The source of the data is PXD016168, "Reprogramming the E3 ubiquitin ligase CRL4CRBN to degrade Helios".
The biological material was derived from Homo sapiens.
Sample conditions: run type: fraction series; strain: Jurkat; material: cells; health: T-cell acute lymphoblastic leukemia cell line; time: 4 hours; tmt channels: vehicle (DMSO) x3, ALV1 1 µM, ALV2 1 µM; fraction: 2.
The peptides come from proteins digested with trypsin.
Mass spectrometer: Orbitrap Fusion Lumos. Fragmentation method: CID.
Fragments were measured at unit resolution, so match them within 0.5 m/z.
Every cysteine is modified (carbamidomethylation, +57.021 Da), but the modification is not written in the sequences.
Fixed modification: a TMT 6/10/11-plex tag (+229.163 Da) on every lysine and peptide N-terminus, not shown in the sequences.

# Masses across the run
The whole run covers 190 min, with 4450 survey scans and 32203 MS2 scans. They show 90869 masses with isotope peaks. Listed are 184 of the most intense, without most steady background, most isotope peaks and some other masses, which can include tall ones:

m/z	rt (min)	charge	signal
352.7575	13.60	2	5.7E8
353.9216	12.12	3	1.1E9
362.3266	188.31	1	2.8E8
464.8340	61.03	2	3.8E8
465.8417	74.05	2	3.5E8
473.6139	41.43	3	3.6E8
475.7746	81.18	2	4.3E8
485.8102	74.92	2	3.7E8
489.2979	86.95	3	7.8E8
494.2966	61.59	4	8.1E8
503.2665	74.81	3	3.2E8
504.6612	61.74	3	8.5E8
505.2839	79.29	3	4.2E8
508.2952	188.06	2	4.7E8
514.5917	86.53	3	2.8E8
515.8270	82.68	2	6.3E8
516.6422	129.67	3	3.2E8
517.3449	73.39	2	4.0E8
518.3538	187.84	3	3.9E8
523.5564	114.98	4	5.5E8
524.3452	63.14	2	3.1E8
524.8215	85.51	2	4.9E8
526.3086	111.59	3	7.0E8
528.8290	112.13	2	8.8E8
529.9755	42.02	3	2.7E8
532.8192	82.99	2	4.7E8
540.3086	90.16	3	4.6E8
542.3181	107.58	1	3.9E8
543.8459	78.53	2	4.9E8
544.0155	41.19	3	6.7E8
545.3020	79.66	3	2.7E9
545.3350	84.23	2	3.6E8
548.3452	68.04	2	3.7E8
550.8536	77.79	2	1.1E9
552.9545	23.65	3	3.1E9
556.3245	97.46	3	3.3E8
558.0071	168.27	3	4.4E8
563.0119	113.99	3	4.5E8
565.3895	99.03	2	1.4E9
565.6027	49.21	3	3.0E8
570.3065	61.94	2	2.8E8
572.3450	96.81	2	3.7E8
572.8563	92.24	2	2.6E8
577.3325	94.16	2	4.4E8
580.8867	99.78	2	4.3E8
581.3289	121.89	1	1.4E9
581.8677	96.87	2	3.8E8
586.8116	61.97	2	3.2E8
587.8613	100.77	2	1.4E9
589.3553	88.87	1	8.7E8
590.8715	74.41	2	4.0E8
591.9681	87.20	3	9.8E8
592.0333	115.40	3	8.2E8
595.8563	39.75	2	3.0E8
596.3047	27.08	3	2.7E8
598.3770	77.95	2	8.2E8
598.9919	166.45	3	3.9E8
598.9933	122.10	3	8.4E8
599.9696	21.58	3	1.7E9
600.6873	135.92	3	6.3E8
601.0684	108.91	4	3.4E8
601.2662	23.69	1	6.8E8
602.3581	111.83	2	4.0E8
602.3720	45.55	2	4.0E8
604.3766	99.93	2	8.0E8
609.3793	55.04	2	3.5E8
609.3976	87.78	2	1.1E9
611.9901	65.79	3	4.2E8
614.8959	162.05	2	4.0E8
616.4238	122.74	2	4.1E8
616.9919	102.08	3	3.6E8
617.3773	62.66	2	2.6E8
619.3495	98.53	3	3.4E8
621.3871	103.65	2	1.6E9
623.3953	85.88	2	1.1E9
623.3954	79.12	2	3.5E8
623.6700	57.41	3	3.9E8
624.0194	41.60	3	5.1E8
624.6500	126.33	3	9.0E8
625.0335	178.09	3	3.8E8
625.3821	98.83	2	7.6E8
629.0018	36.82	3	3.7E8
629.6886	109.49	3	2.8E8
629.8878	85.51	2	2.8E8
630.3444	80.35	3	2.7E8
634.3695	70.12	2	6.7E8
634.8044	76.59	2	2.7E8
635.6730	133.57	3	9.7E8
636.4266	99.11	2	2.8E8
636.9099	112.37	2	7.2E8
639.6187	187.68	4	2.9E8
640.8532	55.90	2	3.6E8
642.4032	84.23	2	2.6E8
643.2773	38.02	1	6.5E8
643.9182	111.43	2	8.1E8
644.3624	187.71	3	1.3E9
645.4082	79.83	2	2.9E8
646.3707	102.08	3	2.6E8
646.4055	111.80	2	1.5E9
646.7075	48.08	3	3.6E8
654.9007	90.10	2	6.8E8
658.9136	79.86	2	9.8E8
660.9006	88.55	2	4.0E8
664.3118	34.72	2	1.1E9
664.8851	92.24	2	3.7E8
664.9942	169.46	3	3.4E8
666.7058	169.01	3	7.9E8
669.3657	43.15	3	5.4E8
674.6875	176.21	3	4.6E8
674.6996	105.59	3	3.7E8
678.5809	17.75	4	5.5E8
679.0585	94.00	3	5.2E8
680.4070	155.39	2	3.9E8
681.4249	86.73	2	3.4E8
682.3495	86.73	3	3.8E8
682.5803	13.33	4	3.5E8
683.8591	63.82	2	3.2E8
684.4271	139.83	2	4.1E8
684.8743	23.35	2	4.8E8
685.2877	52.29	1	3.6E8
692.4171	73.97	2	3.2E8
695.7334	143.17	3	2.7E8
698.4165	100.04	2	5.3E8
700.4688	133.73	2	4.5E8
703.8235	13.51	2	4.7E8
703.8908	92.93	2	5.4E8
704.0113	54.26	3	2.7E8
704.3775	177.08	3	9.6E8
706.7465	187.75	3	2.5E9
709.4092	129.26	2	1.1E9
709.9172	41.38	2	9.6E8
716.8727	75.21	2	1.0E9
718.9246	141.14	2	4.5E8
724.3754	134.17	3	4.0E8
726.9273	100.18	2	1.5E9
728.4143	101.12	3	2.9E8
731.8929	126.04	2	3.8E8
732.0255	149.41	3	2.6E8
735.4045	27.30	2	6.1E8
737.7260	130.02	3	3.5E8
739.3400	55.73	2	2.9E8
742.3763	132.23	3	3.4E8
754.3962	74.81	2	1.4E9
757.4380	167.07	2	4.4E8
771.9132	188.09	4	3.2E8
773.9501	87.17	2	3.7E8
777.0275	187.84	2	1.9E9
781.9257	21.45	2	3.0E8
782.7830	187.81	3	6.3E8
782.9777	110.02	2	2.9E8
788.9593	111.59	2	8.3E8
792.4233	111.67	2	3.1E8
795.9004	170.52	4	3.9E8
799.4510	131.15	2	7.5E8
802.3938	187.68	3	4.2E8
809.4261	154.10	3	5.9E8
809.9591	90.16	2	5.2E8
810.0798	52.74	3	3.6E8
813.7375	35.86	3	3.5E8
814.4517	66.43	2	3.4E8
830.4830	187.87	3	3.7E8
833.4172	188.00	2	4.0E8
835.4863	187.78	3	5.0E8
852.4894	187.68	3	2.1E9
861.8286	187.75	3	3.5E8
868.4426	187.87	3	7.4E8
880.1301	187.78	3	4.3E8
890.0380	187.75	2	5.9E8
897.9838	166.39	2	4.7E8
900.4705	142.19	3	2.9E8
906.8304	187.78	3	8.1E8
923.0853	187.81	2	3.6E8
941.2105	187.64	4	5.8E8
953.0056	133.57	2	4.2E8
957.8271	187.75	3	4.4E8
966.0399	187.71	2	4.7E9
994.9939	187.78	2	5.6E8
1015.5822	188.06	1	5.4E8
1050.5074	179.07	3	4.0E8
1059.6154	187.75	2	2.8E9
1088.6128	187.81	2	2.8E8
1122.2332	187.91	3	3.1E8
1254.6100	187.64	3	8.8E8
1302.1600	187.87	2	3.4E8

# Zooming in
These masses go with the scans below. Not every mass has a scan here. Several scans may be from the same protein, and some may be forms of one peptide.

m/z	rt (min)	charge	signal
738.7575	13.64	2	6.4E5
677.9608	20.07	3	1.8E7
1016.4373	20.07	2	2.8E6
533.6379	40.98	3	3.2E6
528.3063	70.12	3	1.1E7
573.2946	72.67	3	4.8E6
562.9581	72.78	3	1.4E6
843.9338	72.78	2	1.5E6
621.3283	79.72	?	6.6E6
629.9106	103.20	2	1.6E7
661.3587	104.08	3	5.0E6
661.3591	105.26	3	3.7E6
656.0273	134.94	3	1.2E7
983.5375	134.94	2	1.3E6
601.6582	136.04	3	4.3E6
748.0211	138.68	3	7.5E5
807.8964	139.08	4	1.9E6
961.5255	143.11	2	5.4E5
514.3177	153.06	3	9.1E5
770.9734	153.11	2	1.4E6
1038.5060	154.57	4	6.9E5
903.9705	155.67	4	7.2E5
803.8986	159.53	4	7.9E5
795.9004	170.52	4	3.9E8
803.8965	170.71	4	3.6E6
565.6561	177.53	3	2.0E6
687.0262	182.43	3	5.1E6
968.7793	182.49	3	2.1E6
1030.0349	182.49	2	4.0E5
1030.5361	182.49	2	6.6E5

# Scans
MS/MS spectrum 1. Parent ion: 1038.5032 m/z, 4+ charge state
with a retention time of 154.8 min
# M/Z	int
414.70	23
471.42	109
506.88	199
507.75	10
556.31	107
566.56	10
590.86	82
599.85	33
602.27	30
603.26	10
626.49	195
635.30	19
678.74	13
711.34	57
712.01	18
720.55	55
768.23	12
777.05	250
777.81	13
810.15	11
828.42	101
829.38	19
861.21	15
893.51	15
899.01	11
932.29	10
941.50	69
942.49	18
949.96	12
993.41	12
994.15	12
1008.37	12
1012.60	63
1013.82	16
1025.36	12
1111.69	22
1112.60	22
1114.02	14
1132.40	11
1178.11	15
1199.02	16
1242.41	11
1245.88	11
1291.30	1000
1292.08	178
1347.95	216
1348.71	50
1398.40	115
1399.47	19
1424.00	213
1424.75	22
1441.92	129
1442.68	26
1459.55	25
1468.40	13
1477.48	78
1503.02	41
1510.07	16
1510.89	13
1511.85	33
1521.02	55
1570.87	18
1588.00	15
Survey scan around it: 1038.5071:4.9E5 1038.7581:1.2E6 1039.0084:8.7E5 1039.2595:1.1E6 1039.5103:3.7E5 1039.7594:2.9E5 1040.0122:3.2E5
Matched peaks:
mz,ion
1291.30,y23++
1347.95,y24++
1398.40,y25++
1441.92,y26++
1477.48,y27++
1521.02,y28++
602.27,b3
828.42,b5
414.70,b5++
941.50,b6
471.42,b6++
1012.60,b7
506.88,b7++
1111.69,b8
556.31,b8++
599.85,b9++
1511.85,y28-H2O++
603.26,b3 M+1
829.38,b5 M+1
942.49,b6 M+1
Best hit: EENPEIAVSASTIPEQIQSLSVHDSQGPPNANEDYR - 0.99
Protein: STE20/SPS1-related proline-alanine-rich protein kinase (STK39, Q9UEW8)

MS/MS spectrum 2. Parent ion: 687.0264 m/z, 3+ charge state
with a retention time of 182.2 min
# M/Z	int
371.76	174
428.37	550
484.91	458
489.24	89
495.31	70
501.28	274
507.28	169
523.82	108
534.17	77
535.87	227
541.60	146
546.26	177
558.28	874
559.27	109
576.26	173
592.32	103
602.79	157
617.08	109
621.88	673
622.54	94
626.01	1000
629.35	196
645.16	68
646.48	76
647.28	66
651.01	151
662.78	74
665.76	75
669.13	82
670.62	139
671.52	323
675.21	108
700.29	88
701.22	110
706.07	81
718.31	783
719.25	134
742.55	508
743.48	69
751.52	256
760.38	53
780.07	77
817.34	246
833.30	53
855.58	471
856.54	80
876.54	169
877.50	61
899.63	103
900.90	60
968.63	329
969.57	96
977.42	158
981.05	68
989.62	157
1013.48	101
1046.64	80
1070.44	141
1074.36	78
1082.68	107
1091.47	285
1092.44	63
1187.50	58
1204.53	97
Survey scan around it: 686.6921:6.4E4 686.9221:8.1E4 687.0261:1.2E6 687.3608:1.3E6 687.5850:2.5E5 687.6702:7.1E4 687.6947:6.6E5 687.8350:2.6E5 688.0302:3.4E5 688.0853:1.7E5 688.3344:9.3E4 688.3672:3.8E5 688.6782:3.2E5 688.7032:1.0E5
Matched peaks:
mz,ion
501.28,y4
558.28,y5
718.31,y6
817.34,y7
977.42,y8
489.24,y8++
1091.47,y9
546.26,y9++
1204.53,y10
602.79,y10++
629.35,b4
855.58,b6
428.37,b6++
968.63,b7
484.91,b7++
1082.68,b8
621.88,b9++
671.52,b10++
751.52,b11++
700.29,y6-H2O
1074.36,y9-NH3
1187.50,y10-NH3
742.55,b5 or b11-H2O++
559.27,y5 M+1
719.25,y6 M+1
856.54,b6 M+1
969.57,b7 M+1
1092.44,y9 M+1
Best hit: SALQIIINCVCGPDNR - 0.99
Protein: DDB1- and CUL4-associated factor 1 (DCAF1, Q9Y4B6)

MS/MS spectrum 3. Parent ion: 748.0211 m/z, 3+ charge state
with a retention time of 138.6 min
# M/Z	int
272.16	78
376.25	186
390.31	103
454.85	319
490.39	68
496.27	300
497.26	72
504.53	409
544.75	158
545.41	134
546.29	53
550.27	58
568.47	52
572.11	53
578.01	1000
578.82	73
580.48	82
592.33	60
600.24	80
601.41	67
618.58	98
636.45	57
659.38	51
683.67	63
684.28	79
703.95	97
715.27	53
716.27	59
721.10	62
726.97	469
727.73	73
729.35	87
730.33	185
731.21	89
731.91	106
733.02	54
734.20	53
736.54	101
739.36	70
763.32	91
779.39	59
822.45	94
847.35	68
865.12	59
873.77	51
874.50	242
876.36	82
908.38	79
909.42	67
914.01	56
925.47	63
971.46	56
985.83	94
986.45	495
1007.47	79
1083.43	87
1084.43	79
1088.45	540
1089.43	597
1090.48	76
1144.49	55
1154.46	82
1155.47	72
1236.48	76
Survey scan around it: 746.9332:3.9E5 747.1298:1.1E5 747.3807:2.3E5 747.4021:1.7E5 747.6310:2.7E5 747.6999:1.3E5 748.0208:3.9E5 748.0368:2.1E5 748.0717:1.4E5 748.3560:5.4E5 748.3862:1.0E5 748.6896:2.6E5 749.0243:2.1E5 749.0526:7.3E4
Matched peaks:
mz,ion
600.24,y4
763.32,y5
876.36,y6
1088.45,y8
544.75,y8++
618.58,y9++
779.39,b4
390.31,b4++
908.38,b5
454.85,b5++
1007.47,b6
504.53,b6++
1154.46,b7
578.01,b7++
703.95,b14+++
272.16,y2-H2O
496.27,b2 or y7++
1155.47,b7 M+1
Best hit: EHPWEVM[+15.9949]PDLYFYRD - 0.99
Protein: Small ribosomal subunit protein uS2 (RPSA, P08865) (or a close relative)

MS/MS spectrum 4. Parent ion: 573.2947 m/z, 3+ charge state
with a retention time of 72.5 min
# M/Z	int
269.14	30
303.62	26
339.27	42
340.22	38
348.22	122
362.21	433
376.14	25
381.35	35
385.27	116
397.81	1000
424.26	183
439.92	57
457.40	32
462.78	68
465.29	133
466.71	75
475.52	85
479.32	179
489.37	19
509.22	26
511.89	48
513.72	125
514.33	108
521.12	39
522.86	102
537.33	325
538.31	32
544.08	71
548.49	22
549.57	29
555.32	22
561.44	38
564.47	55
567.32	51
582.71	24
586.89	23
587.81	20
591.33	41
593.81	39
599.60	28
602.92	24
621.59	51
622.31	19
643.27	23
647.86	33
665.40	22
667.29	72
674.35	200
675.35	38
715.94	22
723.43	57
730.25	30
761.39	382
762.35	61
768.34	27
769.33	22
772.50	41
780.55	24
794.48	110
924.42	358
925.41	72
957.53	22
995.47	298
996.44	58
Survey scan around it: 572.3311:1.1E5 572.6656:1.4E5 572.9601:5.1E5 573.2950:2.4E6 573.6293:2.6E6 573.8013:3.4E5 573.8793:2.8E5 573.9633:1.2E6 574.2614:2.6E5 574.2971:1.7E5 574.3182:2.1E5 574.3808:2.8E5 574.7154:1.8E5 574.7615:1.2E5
Matched peaks:
mz,ion
385.27,y3
514.33,y4
674.35,y5
761.39,y6
381.35,y6++
924.42,y7
462.78,y7++
995.47,y8
591.33,y9++
647.86,y10++
424.26,b2
537.33,b3
723.43,b4
362.21,b4++
794.48,b5
397.81,b5++
957.53,b6
479.32,b6++
522.86,b7++
602.92,b8++
667.29,b9++
715.94,b10++
772.50,b11++
513.72,b7-H2O++
538.31,b3 M+1
675.35,y5 M+1
762.35,y6 M+1
925.41,y7 M+1
996.44,y8 M+1
Best hit: GHLWAYSCEPLR - 0.99
Protein: Unconventional myosin-VIIb (MYO7B, Q6PIF6)

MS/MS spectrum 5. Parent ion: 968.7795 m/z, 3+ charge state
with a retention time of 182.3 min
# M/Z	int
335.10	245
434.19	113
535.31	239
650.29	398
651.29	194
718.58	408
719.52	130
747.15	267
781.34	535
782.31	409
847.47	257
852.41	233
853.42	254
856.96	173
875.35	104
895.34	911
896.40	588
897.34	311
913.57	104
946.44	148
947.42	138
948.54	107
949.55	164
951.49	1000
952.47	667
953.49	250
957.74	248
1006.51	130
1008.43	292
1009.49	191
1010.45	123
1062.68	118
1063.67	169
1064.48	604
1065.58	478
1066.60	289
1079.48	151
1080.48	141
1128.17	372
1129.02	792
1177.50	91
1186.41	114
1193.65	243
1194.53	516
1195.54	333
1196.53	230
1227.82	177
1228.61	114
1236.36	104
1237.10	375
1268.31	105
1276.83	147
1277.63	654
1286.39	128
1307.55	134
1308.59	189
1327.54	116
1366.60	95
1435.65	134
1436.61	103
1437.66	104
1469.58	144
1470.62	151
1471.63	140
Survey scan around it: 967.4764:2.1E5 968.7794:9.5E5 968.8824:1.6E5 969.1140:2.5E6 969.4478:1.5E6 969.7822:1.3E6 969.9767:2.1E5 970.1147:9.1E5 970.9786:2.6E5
Matched peaks:
mz,ion
335.10,y2
434.19,y3
535.31,y4
650.29,y5
895.34,y7
1008.43,y8
1079.48,y9
1194.53,y10
1469.58,y13
852.41,b5
951.49,b6
1064.48,b7
1193.65,b8
1435.65,b10
718.58,b10++
747.15,b11++
913.57,b14++
1128.17,b18++
1236.36,b20++
1177.50,y10-NH3
781.34,y6 or b4
1062.68,y19++ or b17++
1307.55,b9 or y11-H2O
651.29,y5 M+1
896.40,y7 M+1
952.47,b6 M+1
1009.49,y8 M+1
1065.58,b7 M+1
1195.54,y10 M+1
1436.61,b10 M+1
1470.62,y13 M+1
Best hit: DCYLAVIENQGSMDALNMDTVCR - 0.99
Protein: DDB1- and CUL4-associated factor 1 (DCAF1, Q9Y4B6)

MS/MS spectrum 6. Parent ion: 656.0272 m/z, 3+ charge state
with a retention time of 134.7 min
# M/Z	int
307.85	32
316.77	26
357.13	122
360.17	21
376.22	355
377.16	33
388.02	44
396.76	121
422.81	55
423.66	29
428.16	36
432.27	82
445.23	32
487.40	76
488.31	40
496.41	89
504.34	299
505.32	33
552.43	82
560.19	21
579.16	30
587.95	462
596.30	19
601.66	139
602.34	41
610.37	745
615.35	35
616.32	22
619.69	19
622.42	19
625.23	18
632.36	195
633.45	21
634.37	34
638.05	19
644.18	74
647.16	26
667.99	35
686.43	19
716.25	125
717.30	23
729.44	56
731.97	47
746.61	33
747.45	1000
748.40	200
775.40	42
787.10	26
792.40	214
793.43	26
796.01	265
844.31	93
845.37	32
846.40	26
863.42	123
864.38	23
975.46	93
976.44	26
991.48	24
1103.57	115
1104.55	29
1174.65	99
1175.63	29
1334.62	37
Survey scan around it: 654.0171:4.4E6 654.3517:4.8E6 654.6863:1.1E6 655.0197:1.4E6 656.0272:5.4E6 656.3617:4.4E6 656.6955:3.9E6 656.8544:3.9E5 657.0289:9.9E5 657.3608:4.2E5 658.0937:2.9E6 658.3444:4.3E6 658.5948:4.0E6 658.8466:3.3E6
Matched peaks:
mz,ion
376.22,y1
504.34,y2
632.36,y3
316.77,y3++
792.40,y4
396.76,y4++
863.42,y5
432.27,y5++
991.48,y6
496.41,y6++
610.37,y8++
634.37,b4
747.45,b5
422.81,b6++
975.46,b7
1103.57,b8
552.43,b8++
1174.65,b9
587.95,b9++
1334.62,b10
667.99,b10++
731.97,b11++
796.01,b12++
615.35,y3-NH3
775.40,y4-NH3
729.44,b5-H2O
377.16,y1 M+1
505.32,y2 M+1
633.45,y3 M+1
748.40,b5 M+1
793.43,y4 M+1
864.38,y5 M+1
976.44,b7 M+1
1104.55,b8 M+1
1175.63,b9 M+1
Best hit: IFGSIPMQACQQK - 0.99
Protein: Zinc finger CCHC domain-containing protein 8 (ZCCHC8, Q6NZY4)

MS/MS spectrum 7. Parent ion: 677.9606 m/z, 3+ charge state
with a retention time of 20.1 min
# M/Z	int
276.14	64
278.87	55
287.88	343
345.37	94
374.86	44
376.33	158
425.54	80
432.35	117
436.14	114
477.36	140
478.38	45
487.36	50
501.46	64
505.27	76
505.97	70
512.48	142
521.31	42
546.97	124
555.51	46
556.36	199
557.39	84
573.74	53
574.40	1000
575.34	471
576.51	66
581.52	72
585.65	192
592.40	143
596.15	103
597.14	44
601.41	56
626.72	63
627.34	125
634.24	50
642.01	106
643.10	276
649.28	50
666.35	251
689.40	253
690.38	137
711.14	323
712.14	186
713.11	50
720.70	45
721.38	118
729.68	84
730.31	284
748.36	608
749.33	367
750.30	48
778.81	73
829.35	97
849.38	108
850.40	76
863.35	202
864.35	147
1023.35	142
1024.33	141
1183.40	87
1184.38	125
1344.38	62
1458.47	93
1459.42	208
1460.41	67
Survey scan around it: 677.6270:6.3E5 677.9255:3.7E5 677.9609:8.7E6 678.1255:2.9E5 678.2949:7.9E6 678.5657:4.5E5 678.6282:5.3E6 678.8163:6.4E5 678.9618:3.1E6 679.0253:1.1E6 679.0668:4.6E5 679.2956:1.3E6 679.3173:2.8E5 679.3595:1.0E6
Matched peaks:
mz,ion
376.33,y1
477.36,y2
574.40,y3
287.88,y3++
689.40,y4
345.37,y4++
849.38,y5
505.27,y6++
585.65,y7++
643.10,y8++
649.28,b4
748.36,b5
863.35,b6
1023.35,b7
512.48,b7++
1183.40,b8
1458.47,b10
729.68,b10++
556.36,y3-H2O
432.35,b6++ or b2
592.40,b8++ or b3
478.38,y2 M+1
575.34,y3 M+1
690.38,y4 M+1
749.33,b5 M+1
850.40,y5 M+1
Best hit: SDCGVDCCCDPTK - 0.99
Protein: Chromosome-associated kinesin KIF4A (KIF4A, O95239)

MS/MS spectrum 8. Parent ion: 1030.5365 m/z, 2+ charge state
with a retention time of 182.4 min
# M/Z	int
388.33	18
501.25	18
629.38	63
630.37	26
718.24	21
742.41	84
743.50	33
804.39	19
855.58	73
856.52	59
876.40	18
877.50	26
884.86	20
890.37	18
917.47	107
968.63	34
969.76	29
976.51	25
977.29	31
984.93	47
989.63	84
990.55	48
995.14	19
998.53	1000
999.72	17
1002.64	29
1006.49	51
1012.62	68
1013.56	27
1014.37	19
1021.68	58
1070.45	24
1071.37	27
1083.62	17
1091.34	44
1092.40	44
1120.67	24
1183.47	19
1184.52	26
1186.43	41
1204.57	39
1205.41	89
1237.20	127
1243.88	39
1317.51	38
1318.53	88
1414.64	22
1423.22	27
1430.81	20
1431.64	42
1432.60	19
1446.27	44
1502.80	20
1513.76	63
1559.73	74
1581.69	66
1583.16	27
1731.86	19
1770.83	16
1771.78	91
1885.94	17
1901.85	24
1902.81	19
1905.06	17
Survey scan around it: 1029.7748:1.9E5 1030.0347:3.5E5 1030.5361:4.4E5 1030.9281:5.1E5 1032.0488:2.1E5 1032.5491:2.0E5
Relative to scan 2, this peptide measures about 1.00 Da heavier. Recurring here: scan 2's b4, b6, b7, y6 and y8.
Matched peaks:
mz,ion
718.24,y6
977.29,y8
1092.40,y9
1205.41,y10
1318.53,y11
1431.64,y12
629.38,b4
742.41,b5
855.58,b6
968.63,b7
1083.62,b8
1502.80,b11
1771.78,b14
1885.94,b15
1414.64,y12-NH3
1021.68,parent-H2O++
630.37,b4 M+1
743.50,b5 M+1
1432.60,y12 M+1
Best hit: SALQIIIN[+0.9840]CVCGPDNR - 0.85
Protein: DDB1- and CUL4-associated factor 1 (DCAF1, Q9Y4B6)

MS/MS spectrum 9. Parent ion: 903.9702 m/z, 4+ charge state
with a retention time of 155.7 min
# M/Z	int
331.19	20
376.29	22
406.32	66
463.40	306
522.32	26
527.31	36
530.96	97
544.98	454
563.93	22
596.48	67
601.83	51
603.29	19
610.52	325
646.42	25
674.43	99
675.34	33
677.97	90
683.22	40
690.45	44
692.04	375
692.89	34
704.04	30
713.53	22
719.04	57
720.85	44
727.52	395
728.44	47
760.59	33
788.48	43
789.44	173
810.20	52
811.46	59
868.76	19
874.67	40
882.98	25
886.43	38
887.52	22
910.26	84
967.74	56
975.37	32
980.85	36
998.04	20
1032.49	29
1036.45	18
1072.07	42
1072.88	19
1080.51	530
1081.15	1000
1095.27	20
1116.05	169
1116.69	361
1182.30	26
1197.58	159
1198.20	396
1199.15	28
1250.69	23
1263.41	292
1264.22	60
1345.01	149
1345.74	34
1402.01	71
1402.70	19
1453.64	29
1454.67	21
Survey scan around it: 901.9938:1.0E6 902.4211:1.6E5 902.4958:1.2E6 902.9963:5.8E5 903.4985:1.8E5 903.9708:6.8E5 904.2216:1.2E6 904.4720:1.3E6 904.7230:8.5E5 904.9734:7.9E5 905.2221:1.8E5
Matched peaks:
mz,ion
376.29,y1
603.29,y3
690.45,y4
789.44,y5
1250.69,y9
704.04,y10++
760.59,y11++
810.20,y12++
874.67,y13++
910.26,y14++
967.74,y15++
1080.51,y17++
1116.05,y18++
1197.58,y19++
1263.41,y20++
1345.01,y21++
1402.01,y22++
331.19,b1
527.31,b3
674.43,b4
811.46,b5
406.32,b5++
463.40,b6++
544.98,b7++
610.52,b8++
692.04,b9++
1453.64,b10
727.52,b10++
998.04,b15++
1182.30,b18++
886.43,y6-NH3
646.42,a4
675.34,b4 M+1
887.52,y6-NH3 M+1
1454.67,b10 M+1
Best hit: TPVFHNYMYAPEDAEVLRPYSNVSNLK - 0.99
Protein: Myotubularin-related protein 5 (SBF1, O95248)

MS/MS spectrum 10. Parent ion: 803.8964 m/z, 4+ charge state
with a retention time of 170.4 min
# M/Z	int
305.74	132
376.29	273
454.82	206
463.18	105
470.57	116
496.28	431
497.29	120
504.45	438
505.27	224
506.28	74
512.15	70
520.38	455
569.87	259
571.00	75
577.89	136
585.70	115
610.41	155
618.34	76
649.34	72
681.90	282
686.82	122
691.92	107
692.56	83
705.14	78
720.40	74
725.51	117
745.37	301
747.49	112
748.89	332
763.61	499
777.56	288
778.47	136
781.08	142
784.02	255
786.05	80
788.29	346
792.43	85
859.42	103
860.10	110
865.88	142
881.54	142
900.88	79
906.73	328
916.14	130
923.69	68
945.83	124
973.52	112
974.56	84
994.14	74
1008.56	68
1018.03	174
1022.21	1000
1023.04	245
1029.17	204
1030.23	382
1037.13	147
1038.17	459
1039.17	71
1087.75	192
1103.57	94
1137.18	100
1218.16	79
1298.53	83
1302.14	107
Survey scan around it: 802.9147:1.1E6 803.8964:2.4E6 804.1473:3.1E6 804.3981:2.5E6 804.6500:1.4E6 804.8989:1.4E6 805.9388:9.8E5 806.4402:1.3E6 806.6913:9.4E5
Matched peaks:
mz,ion
376.29,y1
618.34,y3
747.49,y4
916.14,y12++
649.34,y13+++
1022.21,y14++
681.90,y14+++
1087.75,y15++
725.51,y15+++
1137.18,y16++
906.73,y19+++
496.28,b2
520.38,b6++
585.70,b7++
691.92,b9++
1298.53,b18++
865.88,b18+++
859.42,y11++ or y5-NH3
973.52,y6 or y13++
497.29,b2 M+1
Best hit: EHPW[+31.9898]EVMPDLYFYRDPEEIEK - 0.70; else EHPWEVM[+31.9898]PDLYFYRDPEEIEK - 0.10
These differ only in where the modification sits.
Protein: Small ribosomal subunit protein uS2 (RPSA, P08865) (or a close relative), if the peptide is right

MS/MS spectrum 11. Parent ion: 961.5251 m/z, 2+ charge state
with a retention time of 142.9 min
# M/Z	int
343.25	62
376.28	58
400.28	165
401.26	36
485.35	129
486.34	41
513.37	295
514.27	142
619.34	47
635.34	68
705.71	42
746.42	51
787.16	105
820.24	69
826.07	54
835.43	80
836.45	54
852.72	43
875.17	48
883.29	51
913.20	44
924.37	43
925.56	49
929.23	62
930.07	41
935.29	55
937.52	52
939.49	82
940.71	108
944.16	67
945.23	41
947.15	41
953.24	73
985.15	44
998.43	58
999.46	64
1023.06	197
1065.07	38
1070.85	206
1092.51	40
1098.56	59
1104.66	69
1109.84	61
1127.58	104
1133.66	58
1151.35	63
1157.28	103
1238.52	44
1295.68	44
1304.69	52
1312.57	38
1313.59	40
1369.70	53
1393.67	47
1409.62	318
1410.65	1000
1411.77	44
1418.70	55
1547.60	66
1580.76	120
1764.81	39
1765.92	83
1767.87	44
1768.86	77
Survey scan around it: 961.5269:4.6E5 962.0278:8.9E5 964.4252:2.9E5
Matched peaks:
mz,ion
376.28,y1
619.34,y3
835.43,y5
998.43,y6
1312.57,y8
1409.62,y9
343.25,b1
400.28,b2
513.37,b3
924.37,b6
1295.68,y8-NH3
485.35,a3
401.26,b2 M+1
836.45,y5 M+1
Best hit: LGIPWQYSENEK - 0.99
Protein: Guanine nucleotide-binding protein subunit alpha-12 (GNA12, Q03113)

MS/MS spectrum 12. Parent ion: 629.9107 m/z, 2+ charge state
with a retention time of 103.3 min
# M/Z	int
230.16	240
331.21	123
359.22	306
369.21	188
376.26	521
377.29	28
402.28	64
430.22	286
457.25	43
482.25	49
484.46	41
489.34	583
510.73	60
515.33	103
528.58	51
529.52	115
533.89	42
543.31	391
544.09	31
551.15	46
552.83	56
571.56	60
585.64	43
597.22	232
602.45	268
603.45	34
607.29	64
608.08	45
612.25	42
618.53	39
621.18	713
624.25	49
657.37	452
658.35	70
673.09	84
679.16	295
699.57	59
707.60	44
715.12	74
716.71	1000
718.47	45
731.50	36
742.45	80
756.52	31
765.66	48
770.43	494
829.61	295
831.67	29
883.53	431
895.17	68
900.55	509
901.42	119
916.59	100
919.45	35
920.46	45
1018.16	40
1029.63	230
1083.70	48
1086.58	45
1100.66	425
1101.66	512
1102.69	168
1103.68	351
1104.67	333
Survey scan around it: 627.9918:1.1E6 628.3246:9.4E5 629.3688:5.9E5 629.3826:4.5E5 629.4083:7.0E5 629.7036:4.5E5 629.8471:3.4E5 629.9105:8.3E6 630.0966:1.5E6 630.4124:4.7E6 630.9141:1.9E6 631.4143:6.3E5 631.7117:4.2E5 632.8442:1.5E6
Matched peaks:
mz,ion
376.26,y1
489.34,y2
602.45,y3
829.61,y5
900.55,y6
359.22,b1
430.22,b2
543.31,b3
657.37,b4
770.43,b5
883.53,b6
331.21,a1
402.28,a2
515.33,a3
742.45,a5
621.18,parent-H2O++
377.29,y1 M+1
603.45,y3 M+1
658.35,b4 M+1
901.42,y6 M+1
Best hit: EALNILK - 0.60; else EAINLLK - 0.25
Leucine and isoleucine cannot be told apart here.
Protein: Protein furry homolog-like (FRYL, O94915) (or a close relative), if the peptide is right

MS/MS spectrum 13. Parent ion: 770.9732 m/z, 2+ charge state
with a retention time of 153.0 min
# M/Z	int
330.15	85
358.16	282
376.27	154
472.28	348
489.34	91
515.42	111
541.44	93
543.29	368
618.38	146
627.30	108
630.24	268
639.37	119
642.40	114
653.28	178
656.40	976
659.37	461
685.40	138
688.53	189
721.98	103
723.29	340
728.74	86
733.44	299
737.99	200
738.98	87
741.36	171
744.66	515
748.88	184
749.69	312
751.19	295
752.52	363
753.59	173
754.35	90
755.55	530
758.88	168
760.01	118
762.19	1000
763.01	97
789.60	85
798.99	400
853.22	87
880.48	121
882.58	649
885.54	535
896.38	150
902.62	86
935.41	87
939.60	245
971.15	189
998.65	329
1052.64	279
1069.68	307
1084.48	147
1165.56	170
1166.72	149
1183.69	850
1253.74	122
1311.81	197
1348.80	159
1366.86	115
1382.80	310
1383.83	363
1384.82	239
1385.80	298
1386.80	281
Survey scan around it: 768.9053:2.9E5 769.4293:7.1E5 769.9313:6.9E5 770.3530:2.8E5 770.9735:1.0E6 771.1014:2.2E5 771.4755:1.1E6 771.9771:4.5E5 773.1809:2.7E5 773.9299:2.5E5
Matched peaks:
mz,ion
489.34,y4
659.37,y6
885.54,y8
998.65,y9
1069.68,y10
1183.69,y11
472.28,b2
543.29,b3
656.40,b4
882.58,b6
939.60,b7
1052.64,b8
1253.74,b10
1366.86,b11
639.37,b4-NH3
752.52,b5-NH3
1348.80,b11-H2O
515.42,a3
330.15,a1 or y6++
358.16,b1 or y3-NH3
762.19,parent-H2O++
753.59,b5-NH3 M+1
Best hit: QNALLLGLNSIR - 0.99
Protein: tRNA (cytosine(72)-C(5))-methyltransferase NSUN6 (NSUN6, Q8TEA1)

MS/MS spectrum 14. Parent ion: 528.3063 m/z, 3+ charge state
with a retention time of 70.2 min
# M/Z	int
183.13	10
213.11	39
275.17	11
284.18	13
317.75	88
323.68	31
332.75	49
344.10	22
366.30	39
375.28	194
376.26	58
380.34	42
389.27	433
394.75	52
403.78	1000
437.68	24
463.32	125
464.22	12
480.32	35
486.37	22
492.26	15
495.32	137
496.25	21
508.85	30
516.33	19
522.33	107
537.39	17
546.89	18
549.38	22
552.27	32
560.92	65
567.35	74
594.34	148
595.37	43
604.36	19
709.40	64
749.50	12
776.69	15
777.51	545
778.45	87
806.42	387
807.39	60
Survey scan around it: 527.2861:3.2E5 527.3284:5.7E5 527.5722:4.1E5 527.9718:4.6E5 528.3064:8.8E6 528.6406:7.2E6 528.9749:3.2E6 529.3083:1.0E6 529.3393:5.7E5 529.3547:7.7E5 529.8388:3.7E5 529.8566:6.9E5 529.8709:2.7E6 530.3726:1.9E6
Matched peaks:
mz,ion
463.32,y2
594.34,y3
709.40,y4
806.42,y5
403.78,y5++
508.85,y7++
480.32,b2
567.35,b3
332.75,b4++
777.51,b5
389.27,b5++
437.68,b6++
495.32,b7++
560.92,b8++
394.75,y5-H2O++
549.38,b3-H2O
380.34,b5-H2O++
486.37,b7-H2O++
522.33,parent-H2O+++
464.22,y2 M+1
778.45,b5 M+1
807.39,y5 M+1
Best hit: IHSPIPDMSK - 0.99
Protein: Zinc finger CCHC domain-containing protein 8 (ZCCHC8, Q6NZY4)

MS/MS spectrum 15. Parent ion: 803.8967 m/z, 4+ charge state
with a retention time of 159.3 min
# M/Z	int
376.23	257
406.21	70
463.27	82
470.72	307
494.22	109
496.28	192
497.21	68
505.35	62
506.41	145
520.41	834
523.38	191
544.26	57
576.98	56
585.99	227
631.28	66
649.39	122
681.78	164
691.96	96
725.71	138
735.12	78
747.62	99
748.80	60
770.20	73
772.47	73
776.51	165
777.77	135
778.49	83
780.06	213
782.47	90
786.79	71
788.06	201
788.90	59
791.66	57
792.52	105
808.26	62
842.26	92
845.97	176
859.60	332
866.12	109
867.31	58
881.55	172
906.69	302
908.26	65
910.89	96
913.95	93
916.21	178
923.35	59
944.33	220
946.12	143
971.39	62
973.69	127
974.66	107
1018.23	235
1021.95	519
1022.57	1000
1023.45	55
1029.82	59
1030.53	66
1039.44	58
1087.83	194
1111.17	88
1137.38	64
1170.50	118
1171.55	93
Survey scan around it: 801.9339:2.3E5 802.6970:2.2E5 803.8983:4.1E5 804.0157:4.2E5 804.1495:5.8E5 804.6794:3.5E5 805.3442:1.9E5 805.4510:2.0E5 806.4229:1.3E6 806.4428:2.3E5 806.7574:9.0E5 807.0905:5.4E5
Matched peaks:
mz,ion
376.23,y1
505.35,y2
777.77,y10++
859.60,y11++
916.21,y12++
1021.95,y14++
1087.83,y15++
725.71,y15+++
1137.38,y16++
906.69,y19+++
496.28,b2
406.21,b4++
470.72,b5++
1039.44,b6
520.41,b6++
1170.50,b7
585.99,b7++
691.96,b9++
747.62,y4 or b15+++
973.69,y6 or y13++
497.21,b2 M+1
1171.55,b7 M+1
Best hit: EHPW[+31.9898]EVMPDLYFYRDPEEIEK - 0.85
Protein: Small ribosomal subunit protein uS2 (RPSA, P08865) (or a close relative)

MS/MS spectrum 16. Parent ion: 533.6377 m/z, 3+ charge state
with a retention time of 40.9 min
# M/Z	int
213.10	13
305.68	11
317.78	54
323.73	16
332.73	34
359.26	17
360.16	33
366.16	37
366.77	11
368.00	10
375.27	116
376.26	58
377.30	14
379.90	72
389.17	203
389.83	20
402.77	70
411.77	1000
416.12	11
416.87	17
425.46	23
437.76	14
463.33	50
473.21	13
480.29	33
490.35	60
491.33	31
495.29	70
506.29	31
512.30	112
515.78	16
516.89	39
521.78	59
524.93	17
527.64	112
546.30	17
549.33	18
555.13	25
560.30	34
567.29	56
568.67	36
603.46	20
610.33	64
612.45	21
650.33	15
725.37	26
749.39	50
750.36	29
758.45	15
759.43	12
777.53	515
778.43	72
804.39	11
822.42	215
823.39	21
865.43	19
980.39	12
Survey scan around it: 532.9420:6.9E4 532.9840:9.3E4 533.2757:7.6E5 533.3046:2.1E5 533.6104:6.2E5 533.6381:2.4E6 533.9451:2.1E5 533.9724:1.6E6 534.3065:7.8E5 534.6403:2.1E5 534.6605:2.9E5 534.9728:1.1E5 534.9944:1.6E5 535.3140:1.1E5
Compared with scan 14, this peptide measures about 15.99 Da heavier. Recurring here: that scan's b2, b3, b4++, b5, b5++, b7++ and y2. Shifted by that mass, divided by the ion's charge: that scan's y3 to 610.33, y4 to 725.37, y5 to 822.42, y5++ to 411.77, y7++ to 516.89.
Matched peaks:
mz,ion
463.33,y2
610.33,y3
725.37,y4
822.42,y5
411.77,y5++
516.89,y7++
480.29,b2
567.29,b3
332.73,b4++
777.53,b5
389.17,b5++
495.29,b7++
612.45,b9++
527.64,parent-H2O+++
778.43,b5 M+1
823.39,y5 M+1
Best hit: IHSPIPDM[+15.9949]SK - 0.99
Protein: Zinc finger CCHC domain-containing protein 8 (ZCCHC8, Q6NZY4)

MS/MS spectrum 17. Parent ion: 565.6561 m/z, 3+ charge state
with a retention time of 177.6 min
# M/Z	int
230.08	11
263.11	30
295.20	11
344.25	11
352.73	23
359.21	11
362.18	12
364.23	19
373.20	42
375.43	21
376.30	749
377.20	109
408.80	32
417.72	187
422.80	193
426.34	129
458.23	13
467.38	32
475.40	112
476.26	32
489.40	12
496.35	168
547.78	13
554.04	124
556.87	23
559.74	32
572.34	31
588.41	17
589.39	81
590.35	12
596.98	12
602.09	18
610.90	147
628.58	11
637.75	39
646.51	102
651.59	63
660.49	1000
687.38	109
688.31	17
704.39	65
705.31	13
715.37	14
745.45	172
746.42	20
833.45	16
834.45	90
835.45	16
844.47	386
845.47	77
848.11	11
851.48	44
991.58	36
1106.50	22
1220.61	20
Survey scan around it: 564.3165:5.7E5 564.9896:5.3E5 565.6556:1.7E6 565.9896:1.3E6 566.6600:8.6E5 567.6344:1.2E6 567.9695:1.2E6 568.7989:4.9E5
Matched peaks:
mz,ion
376.30,y1
475.40,y2
589.39,y3
704.39,y4
352.73,y4++
851.48,y5
426.34,y5++
745.45,b4
373.20,b4++
844.47,b5
422.80,b5++
991.58,b6
496.35,b6++
1106.50,b7
554.04,b7++
1220.61,b8
660.49,b9++
572.34,y3-NH3
687.38,y4-NH3
834.45,y5-NH3
651.59,b9-H2O++
417.72,y5-NH3++ or y5-H2O++
377.20,y1 M+1
476.26,y2 M+1
590.35,y3 M+1
688.31,y4-NH3 M+1
705.31,y4 M+1
746.42,b4 M+1
835.45,y5-NH3 M+1
845.47,b5 M+1
Best hit: LDTWVFDNVK - 0.99
Protein: GPI ethanolamine phosphate transferase 1 (PIGN, O95427)

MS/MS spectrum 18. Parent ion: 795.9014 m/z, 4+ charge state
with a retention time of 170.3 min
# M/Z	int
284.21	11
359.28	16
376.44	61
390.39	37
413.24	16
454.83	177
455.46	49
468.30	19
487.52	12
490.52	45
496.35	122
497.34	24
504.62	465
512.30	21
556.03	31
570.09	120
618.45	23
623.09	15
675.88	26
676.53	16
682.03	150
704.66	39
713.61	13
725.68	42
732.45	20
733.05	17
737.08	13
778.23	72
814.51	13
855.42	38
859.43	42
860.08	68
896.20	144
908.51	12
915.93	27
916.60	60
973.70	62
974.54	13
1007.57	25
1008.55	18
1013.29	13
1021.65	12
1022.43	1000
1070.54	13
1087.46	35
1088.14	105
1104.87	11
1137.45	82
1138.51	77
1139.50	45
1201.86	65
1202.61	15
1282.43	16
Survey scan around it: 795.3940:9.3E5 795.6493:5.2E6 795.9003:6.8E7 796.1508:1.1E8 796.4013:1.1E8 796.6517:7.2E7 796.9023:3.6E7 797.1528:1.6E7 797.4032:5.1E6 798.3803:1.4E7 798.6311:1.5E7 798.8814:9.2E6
Compared with scan 15, the neutral mass is about 31.98 Da lighter. Shared peaks include that scan's b2, y1, y10++, y12++, y14++, y15++, y15+++ and y16++. Shifted by that mass, divided by the ion's charge: scan 15's b4++ to 390.39, b5++ to 454.83, b6 to 1007.57, b6++ to 504.62, b7++ to 570.09.
Matched peaks:
mz,ion
376.44,y1
704.66,y9++
778.23,y10++
915.93,y12++
1022.43,y14++
682.03,y14+++
1087.46,y15++
725.68,y15+++
1137.45,y16++
1201.86,y17++
896.20,y19+++
496.35,b2
390.39,b4++
454.83,b5++
1007.57,b6
504.62,b6++
570.09,b7++
732.45,b10++
497.34,b2 M+1
1008.55,b6 M+1
Best hit: EHPWEVMPDLYFYRDPEEIEK - 0.99
Protein: Small ribosomal subunit protein uS2 (RPSA, P08865) (or a close relative)

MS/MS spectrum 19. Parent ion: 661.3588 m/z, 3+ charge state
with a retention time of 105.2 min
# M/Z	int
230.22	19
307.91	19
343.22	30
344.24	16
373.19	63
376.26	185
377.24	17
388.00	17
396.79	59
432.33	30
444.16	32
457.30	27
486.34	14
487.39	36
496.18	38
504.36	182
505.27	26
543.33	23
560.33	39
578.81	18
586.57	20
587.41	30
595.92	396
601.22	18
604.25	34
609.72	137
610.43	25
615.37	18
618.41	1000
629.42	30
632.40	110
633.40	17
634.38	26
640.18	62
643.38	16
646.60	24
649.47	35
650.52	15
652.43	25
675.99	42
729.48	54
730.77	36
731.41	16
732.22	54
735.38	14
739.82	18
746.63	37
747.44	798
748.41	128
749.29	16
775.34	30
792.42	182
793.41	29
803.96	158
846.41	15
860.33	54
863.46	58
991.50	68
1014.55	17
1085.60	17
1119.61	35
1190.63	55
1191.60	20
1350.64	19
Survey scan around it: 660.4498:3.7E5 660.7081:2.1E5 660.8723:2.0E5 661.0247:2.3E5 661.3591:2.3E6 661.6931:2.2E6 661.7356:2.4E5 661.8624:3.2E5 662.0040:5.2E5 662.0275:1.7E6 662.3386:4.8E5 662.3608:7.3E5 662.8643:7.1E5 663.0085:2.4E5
Compared with scan 6, this peptide measures about 15.99 Da heavier. The peaks in common include that scan's b5, y1, y2, y3, y4, y4++, y5 and y5++. Moved by the same mass, divided by the ion's charge: scan 6's b8 to 1119.61, b8++ to 560.33, b9 to 1190.63, b9++ to 595.92, b10 to 1350.64.
Matched peaks:
mz,ion
376.26,y1
504.36,y2
632.40,y3
792.42,y4
396.79,y4++
863.46,y5
432.33,y5++
618.41,y8++
343.22,b1
634.38,b4
747.44,b5
1119.61,b8
560.33,b8++
1190.63,b9
595.92,b9++
1350.64,b10
675.99,b10++
803.96,b12++
775.34,y4-NH3
729.48,b5-H2O
609.72,y8-NH3++ or y8-H2O++
377.24,y1 M+1
505.27,y2 M+1
633.40,y3 M+1
748.41,b5 M+1
793.41,y4 M+1
1191.60,b9 M+1
Best hit: IFGSIPM[+15.9949]QACQQK - 0.99
Protein: Zinc finger CCHC domain-containing protein 8 (ZCCHC8, Q6NZY4)

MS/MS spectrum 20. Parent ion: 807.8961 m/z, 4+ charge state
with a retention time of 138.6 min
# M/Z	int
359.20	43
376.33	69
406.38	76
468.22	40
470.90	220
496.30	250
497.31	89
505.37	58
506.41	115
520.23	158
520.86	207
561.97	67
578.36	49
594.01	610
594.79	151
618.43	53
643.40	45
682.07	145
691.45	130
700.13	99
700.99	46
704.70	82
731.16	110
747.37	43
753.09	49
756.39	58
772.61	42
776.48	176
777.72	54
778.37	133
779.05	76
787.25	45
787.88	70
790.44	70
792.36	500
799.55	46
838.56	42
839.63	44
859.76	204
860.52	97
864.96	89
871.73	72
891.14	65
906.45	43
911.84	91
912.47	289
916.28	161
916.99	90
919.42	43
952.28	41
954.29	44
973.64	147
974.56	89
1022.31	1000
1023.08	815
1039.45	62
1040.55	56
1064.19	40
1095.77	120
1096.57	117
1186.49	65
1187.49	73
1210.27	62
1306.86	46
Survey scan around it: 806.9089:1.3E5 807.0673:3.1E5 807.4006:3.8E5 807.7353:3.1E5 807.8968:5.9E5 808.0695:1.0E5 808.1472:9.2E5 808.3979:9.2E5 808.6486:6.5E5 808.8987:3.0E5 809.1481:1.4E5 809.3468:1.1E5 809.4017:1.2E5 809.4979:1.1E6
Relative to scan 15, the neutral mass is about 16.00 Da heavier. Shared peaks include scan 15's b5++, b6, b6++, y1, y2, y11++, y12++ and y14++. Moved by the same mass, divided by the ion's charge: that scan's b7 to 1186.49, b7++ to 594.01, b9++ to 700.13, y15++ to 1095.77.
Matched peaks:
mz,ion
376.33,y1
505.37,y2
618.43,y3
704.70,y9++
778.37,y10++
859.76,y11++
916.28,y12++
1022.31,y14++
682.07,y14+++
1095.77,y15++
496.30,b2
406.38,b4++
470.90,b5++
1039.45,b6
520.23,b6++
1186.49,b7
594.01,b7++
700.13,b9++
756.39,b10++
468.22,a2
911.84,b12++ or y19+++
973.64,y6 or y13++
497.31,b2 M+1
Best hit: EHPW[+31.9898]EVM[+15.9949]PDLYFYRDPEEIEK - 0.85
Protein: Small ribosomal subunit protein uS2 (RPSA, P08865) (or a close relative)

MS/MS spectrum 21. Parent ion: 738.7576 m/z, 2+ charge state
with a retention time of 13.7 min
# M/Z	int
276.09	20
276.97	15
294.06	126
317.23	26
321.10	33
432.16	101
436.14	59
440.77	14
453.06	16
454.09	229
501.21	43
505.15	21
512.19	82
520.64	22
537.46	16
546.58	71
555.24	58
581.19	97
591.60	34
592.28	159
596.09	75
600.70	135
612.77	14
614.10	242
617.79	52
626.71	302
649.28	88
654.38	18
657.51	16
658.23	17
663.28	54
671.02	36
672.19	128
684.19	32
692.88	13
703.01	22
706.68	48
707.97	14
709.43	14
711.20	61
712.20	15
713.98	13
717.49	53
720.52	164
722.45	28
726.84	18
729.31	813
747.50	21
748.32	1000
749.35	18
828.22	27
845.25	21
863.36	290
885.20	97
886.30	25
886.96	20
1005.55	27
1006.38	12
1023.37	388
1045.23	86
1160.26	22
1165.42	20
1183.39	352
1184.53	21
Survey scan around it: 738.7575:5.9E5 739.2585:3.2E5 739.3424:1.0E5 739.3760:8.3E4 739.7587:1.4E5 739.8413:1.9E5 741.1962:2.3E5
Against scan 7, this peptide measures about 555.36 Da lighter. The peaks in common include that scan's b4, b5, b6, b7 and b8. Moved by the same mass: scan 7's y5 to 294.06 (y2 here).
Matched peaks:
mz,ion
294.06,y2
454.09,y3
614.10,y4
828.22,y6
885.20,y7
1045.23,y8
1160.26,y9
317.23,b1
432.16,b2
592.28,b3
649.28,b4
748.32,b5
863.36,b6
1023.37,b7
1183.39,b8
436.14,y3-H2O
596.09,y4-H2O
711.20,y5-H2O
845.25,b6-H2O
1165.42,b8-H2O
712.20,y5-H2O M+1
749.35,b5 M+1
886.30,y7 M+1
1184.53,b8 M+1
Best hit: SDCGVDCCCD - 0.99
Protein: Chromosome-associated kinesin KIF4A (KIF4A, O95239)

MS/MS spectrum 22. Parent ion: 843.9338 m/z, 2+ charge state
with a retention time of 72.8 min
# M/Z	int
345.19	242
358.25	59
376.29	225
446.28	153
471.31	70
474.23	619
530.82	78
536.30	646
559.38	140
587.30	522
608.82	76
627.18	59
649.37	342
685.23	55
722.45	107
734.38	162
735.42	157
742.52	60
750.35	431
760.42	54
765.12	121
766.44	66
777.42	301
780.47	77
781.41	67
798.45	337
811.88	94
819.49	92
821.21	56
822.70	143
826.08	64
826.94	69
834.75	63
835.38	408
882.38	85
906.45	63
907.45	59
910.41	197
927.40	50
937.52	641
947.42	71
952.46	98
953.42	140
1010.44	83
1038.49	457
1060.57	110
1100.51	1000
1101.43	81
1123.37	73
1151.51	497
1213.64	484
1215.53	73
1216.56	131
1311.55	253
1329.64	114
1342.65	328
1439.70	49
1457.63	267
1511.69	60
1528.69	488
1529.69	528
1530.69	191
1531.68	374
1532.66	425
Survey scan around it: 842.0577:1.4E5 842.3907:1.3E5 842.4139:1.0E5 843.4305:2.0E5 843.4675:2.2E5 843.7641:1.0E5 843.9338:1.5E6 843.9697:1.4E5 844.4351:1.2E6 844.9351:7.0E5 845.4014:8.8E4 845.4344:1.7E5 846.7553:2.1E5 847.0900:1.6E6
Matched peaks:
mz,ion
376.29,y1
536.30,y2
649.37,y3
777.42,y4
937.52,y5
1100.51,y6
1213.64,y7
1342.65,y8
345.19,b1
474.23,b2
587.30,b3
750.35,b4
910.41,b5
1038.49,b6
1151.51,b7
1311.55,b8
358.25,y1-H2O
760.42,y4-NH3
446.28,a2
559.38,a3
882.38,a5
1010.44,a6
835.38,parent-H2O++
1101.43,y6 M+1
Best hit: DEIYCQICK - 0.99
Protein: Unconventional myosin-VIIb (MYO7B, Q6PIF6)

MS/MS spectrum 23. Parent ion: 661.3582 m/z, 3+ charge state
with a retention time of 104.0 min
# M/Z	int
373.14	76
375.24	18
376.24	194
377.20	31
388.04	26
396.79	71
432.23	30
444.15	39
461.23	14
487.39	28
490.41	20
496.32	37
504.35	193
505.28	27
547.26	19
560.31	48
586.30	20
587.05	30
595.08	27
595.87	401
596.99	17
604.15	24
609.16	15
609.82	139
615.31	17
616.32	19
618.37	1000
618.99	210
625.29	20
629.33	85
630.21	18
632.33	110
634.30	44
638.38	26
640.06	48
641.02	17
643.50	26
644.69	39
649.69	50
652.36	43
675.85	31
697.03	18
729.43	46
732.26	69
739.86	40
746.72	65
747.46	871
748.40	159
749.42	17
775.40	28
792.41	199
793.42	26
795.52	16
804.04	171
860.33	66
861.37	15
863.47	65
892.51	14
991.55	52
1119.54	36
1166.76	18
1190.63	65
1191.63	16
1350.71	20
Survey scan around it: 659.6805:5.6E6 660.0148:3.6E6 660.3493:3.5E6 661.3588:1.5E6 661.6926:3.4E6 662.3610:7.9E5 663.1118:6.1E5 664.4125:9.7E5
The same precursor as scan 19. The peaks in common include that scan's y1, y2, y3, y4, y4++, y5, y5++ and y8++.
Matched peaks:
mz,ion
376.24,y1
504.35,y2
632.33,y3
792.41,y4
396.79,y4++
863.47,y5
432.23,y5++
618.37,y8++
634.30,b4
747.46,b5
1119.54,b8
560.31,b8++
1190.63,b9
595.87,b9++
1350.71,b10
675.85,b10++
739.86,b11++
804.04,b12++
775.40,y4-NH3
729.43,b5-H2O
377.20,y1 M+1
505.28,y2 M+1
748.40,b5 M+1
793.42,y4 M+1
1191.63,b9 M+1
Best hit: IFGSIPM[+15.9949]QACQQK - 0.99
Protein: Zinc finger CCHC domain-containing protein 8 (ZCCHC8, Q6NZY4)

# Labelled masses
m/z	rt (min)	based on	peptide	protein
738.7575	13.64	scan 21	SDCGVDCCCD	KIF4A
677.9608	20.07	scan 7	SDCGVDCCCDPTK	KIF4A
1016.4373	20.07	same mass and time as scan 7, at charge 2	SDCGVDCCCDPTK	KIF4A
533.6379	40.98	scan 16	IHSPIPDM[+15.9949]SK	ZCCHC8
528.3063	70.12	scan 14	IHSPIPDMSK	ZCCHC8
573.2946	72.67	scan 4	GHLWAYSCEPLR	MYO7B
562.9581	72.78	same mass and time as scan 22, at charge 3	DEIYCQICK	MYO7B
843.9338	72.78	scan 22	DEIYCQICK	MYO7B
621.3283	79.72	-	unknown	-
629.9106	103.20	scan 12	EALNILK (uncertain)	FRYL (or a close relative), if the peptide is right
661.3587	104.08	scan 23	IFGSIPM[+15.9949]QACQQK	ZCCHC8
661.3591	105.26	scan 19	IFGSIPM[+15.9949]QACQQK	ZCCHC8
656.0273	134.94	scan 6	IFGSIPMQACQQK	ZCCHC8
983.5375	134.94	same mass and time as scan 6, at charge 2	IFGSIPMQACQQK	ZCCHC8
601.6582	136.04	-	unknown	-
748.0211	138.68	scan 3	EHPWEVM[+15.9949]PDLYFYRD	RPSA (or a close relative)
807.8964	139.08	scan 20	EHPW[+31.9898]EVM[+15.9949]PDLYFYRDPEEIEK	RPSA (or a close relative)
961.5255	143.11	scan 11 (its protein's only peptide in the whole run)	LGIPWQYSENEK	GNA12 (rests on one peptide)
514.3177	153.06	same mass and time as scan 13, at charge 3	QNALLLGLNSIR	NSUN6
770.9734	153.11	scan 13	QNALLLGLNSIR	NSUN6
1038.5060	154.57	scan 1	EENPEIAVSASTIPEQIQSLSVHDSQGPPNANEDYR	STK39
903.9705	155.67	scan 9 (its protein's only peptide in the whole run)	TPVFHNYMYAPEDAEVLRPYSNVSNLK	SBF1 (rests on one peptide)
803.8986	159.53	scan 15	EHPW[+31.9898]EVMPDLYFYRDPEEIEK	RPSA (or a close relative)
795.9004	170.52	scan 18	EHPWEVMPDLYFYRDPEEIEK	RPSA (or a close relative)
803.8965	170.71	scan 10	EHPW[+31.9898]EVMPDLYFYRDPEEIEK (uncertain)	RPSA (or a close relative), if the peptide is right
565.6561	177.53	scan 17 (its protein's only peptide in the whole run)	LDTWVFDNVK	PIGN (rests on one peptide)
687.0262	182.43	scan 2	SALQIIINCVCGPDNR	DCAF1
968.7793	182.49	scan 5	DCYLAVIENQGSMDALNMDTVCR	DCAF1
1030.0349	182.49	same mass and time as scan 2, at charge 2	SALQIIINCVCGPDNR	DCAF1
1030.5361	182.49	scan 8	SALQIIIN[+0.9840]CVCGPDNR	DCAF1

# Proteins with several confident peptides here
- Scans 2, 5 and 8: 2 peptides of DDB1- and CUL4-associated factor 1 (DCAF1, Q9Y4B6). These scans cover residues 680-695 and 1363-1385 of its 1507 residues.
- Scans 3, 15, 18 and 20: 2 peptides of Small ribosomal subunit protein uS2 (RPSA, P08865). These scans cover residues 192-212 of its 295 residues. Each could also come from a close relative. Scan 10 may belong here too.
- Scans 4 and 22: 2 peptides of Unconventional myosin-VIIb (MYO7B, Q6PIF6). These scans cover residues 1108-1116 and 1639-1650 of its 2116 residues.
- Scans 6, 14, 16, 19 and 23: 2 peptides of Zinc finger CCHC domain-containing protein 8 (ZCCHC8, Q6NZY4). These scans cover residues 384-396 and 656-665 of its 707 residues.
- Scans 7 and 21: 2 peptides of Chromosome-associated kinesin KIF4A (KIF4A, O95239). These scans cover residues 1104-1116 of its 1232 residues.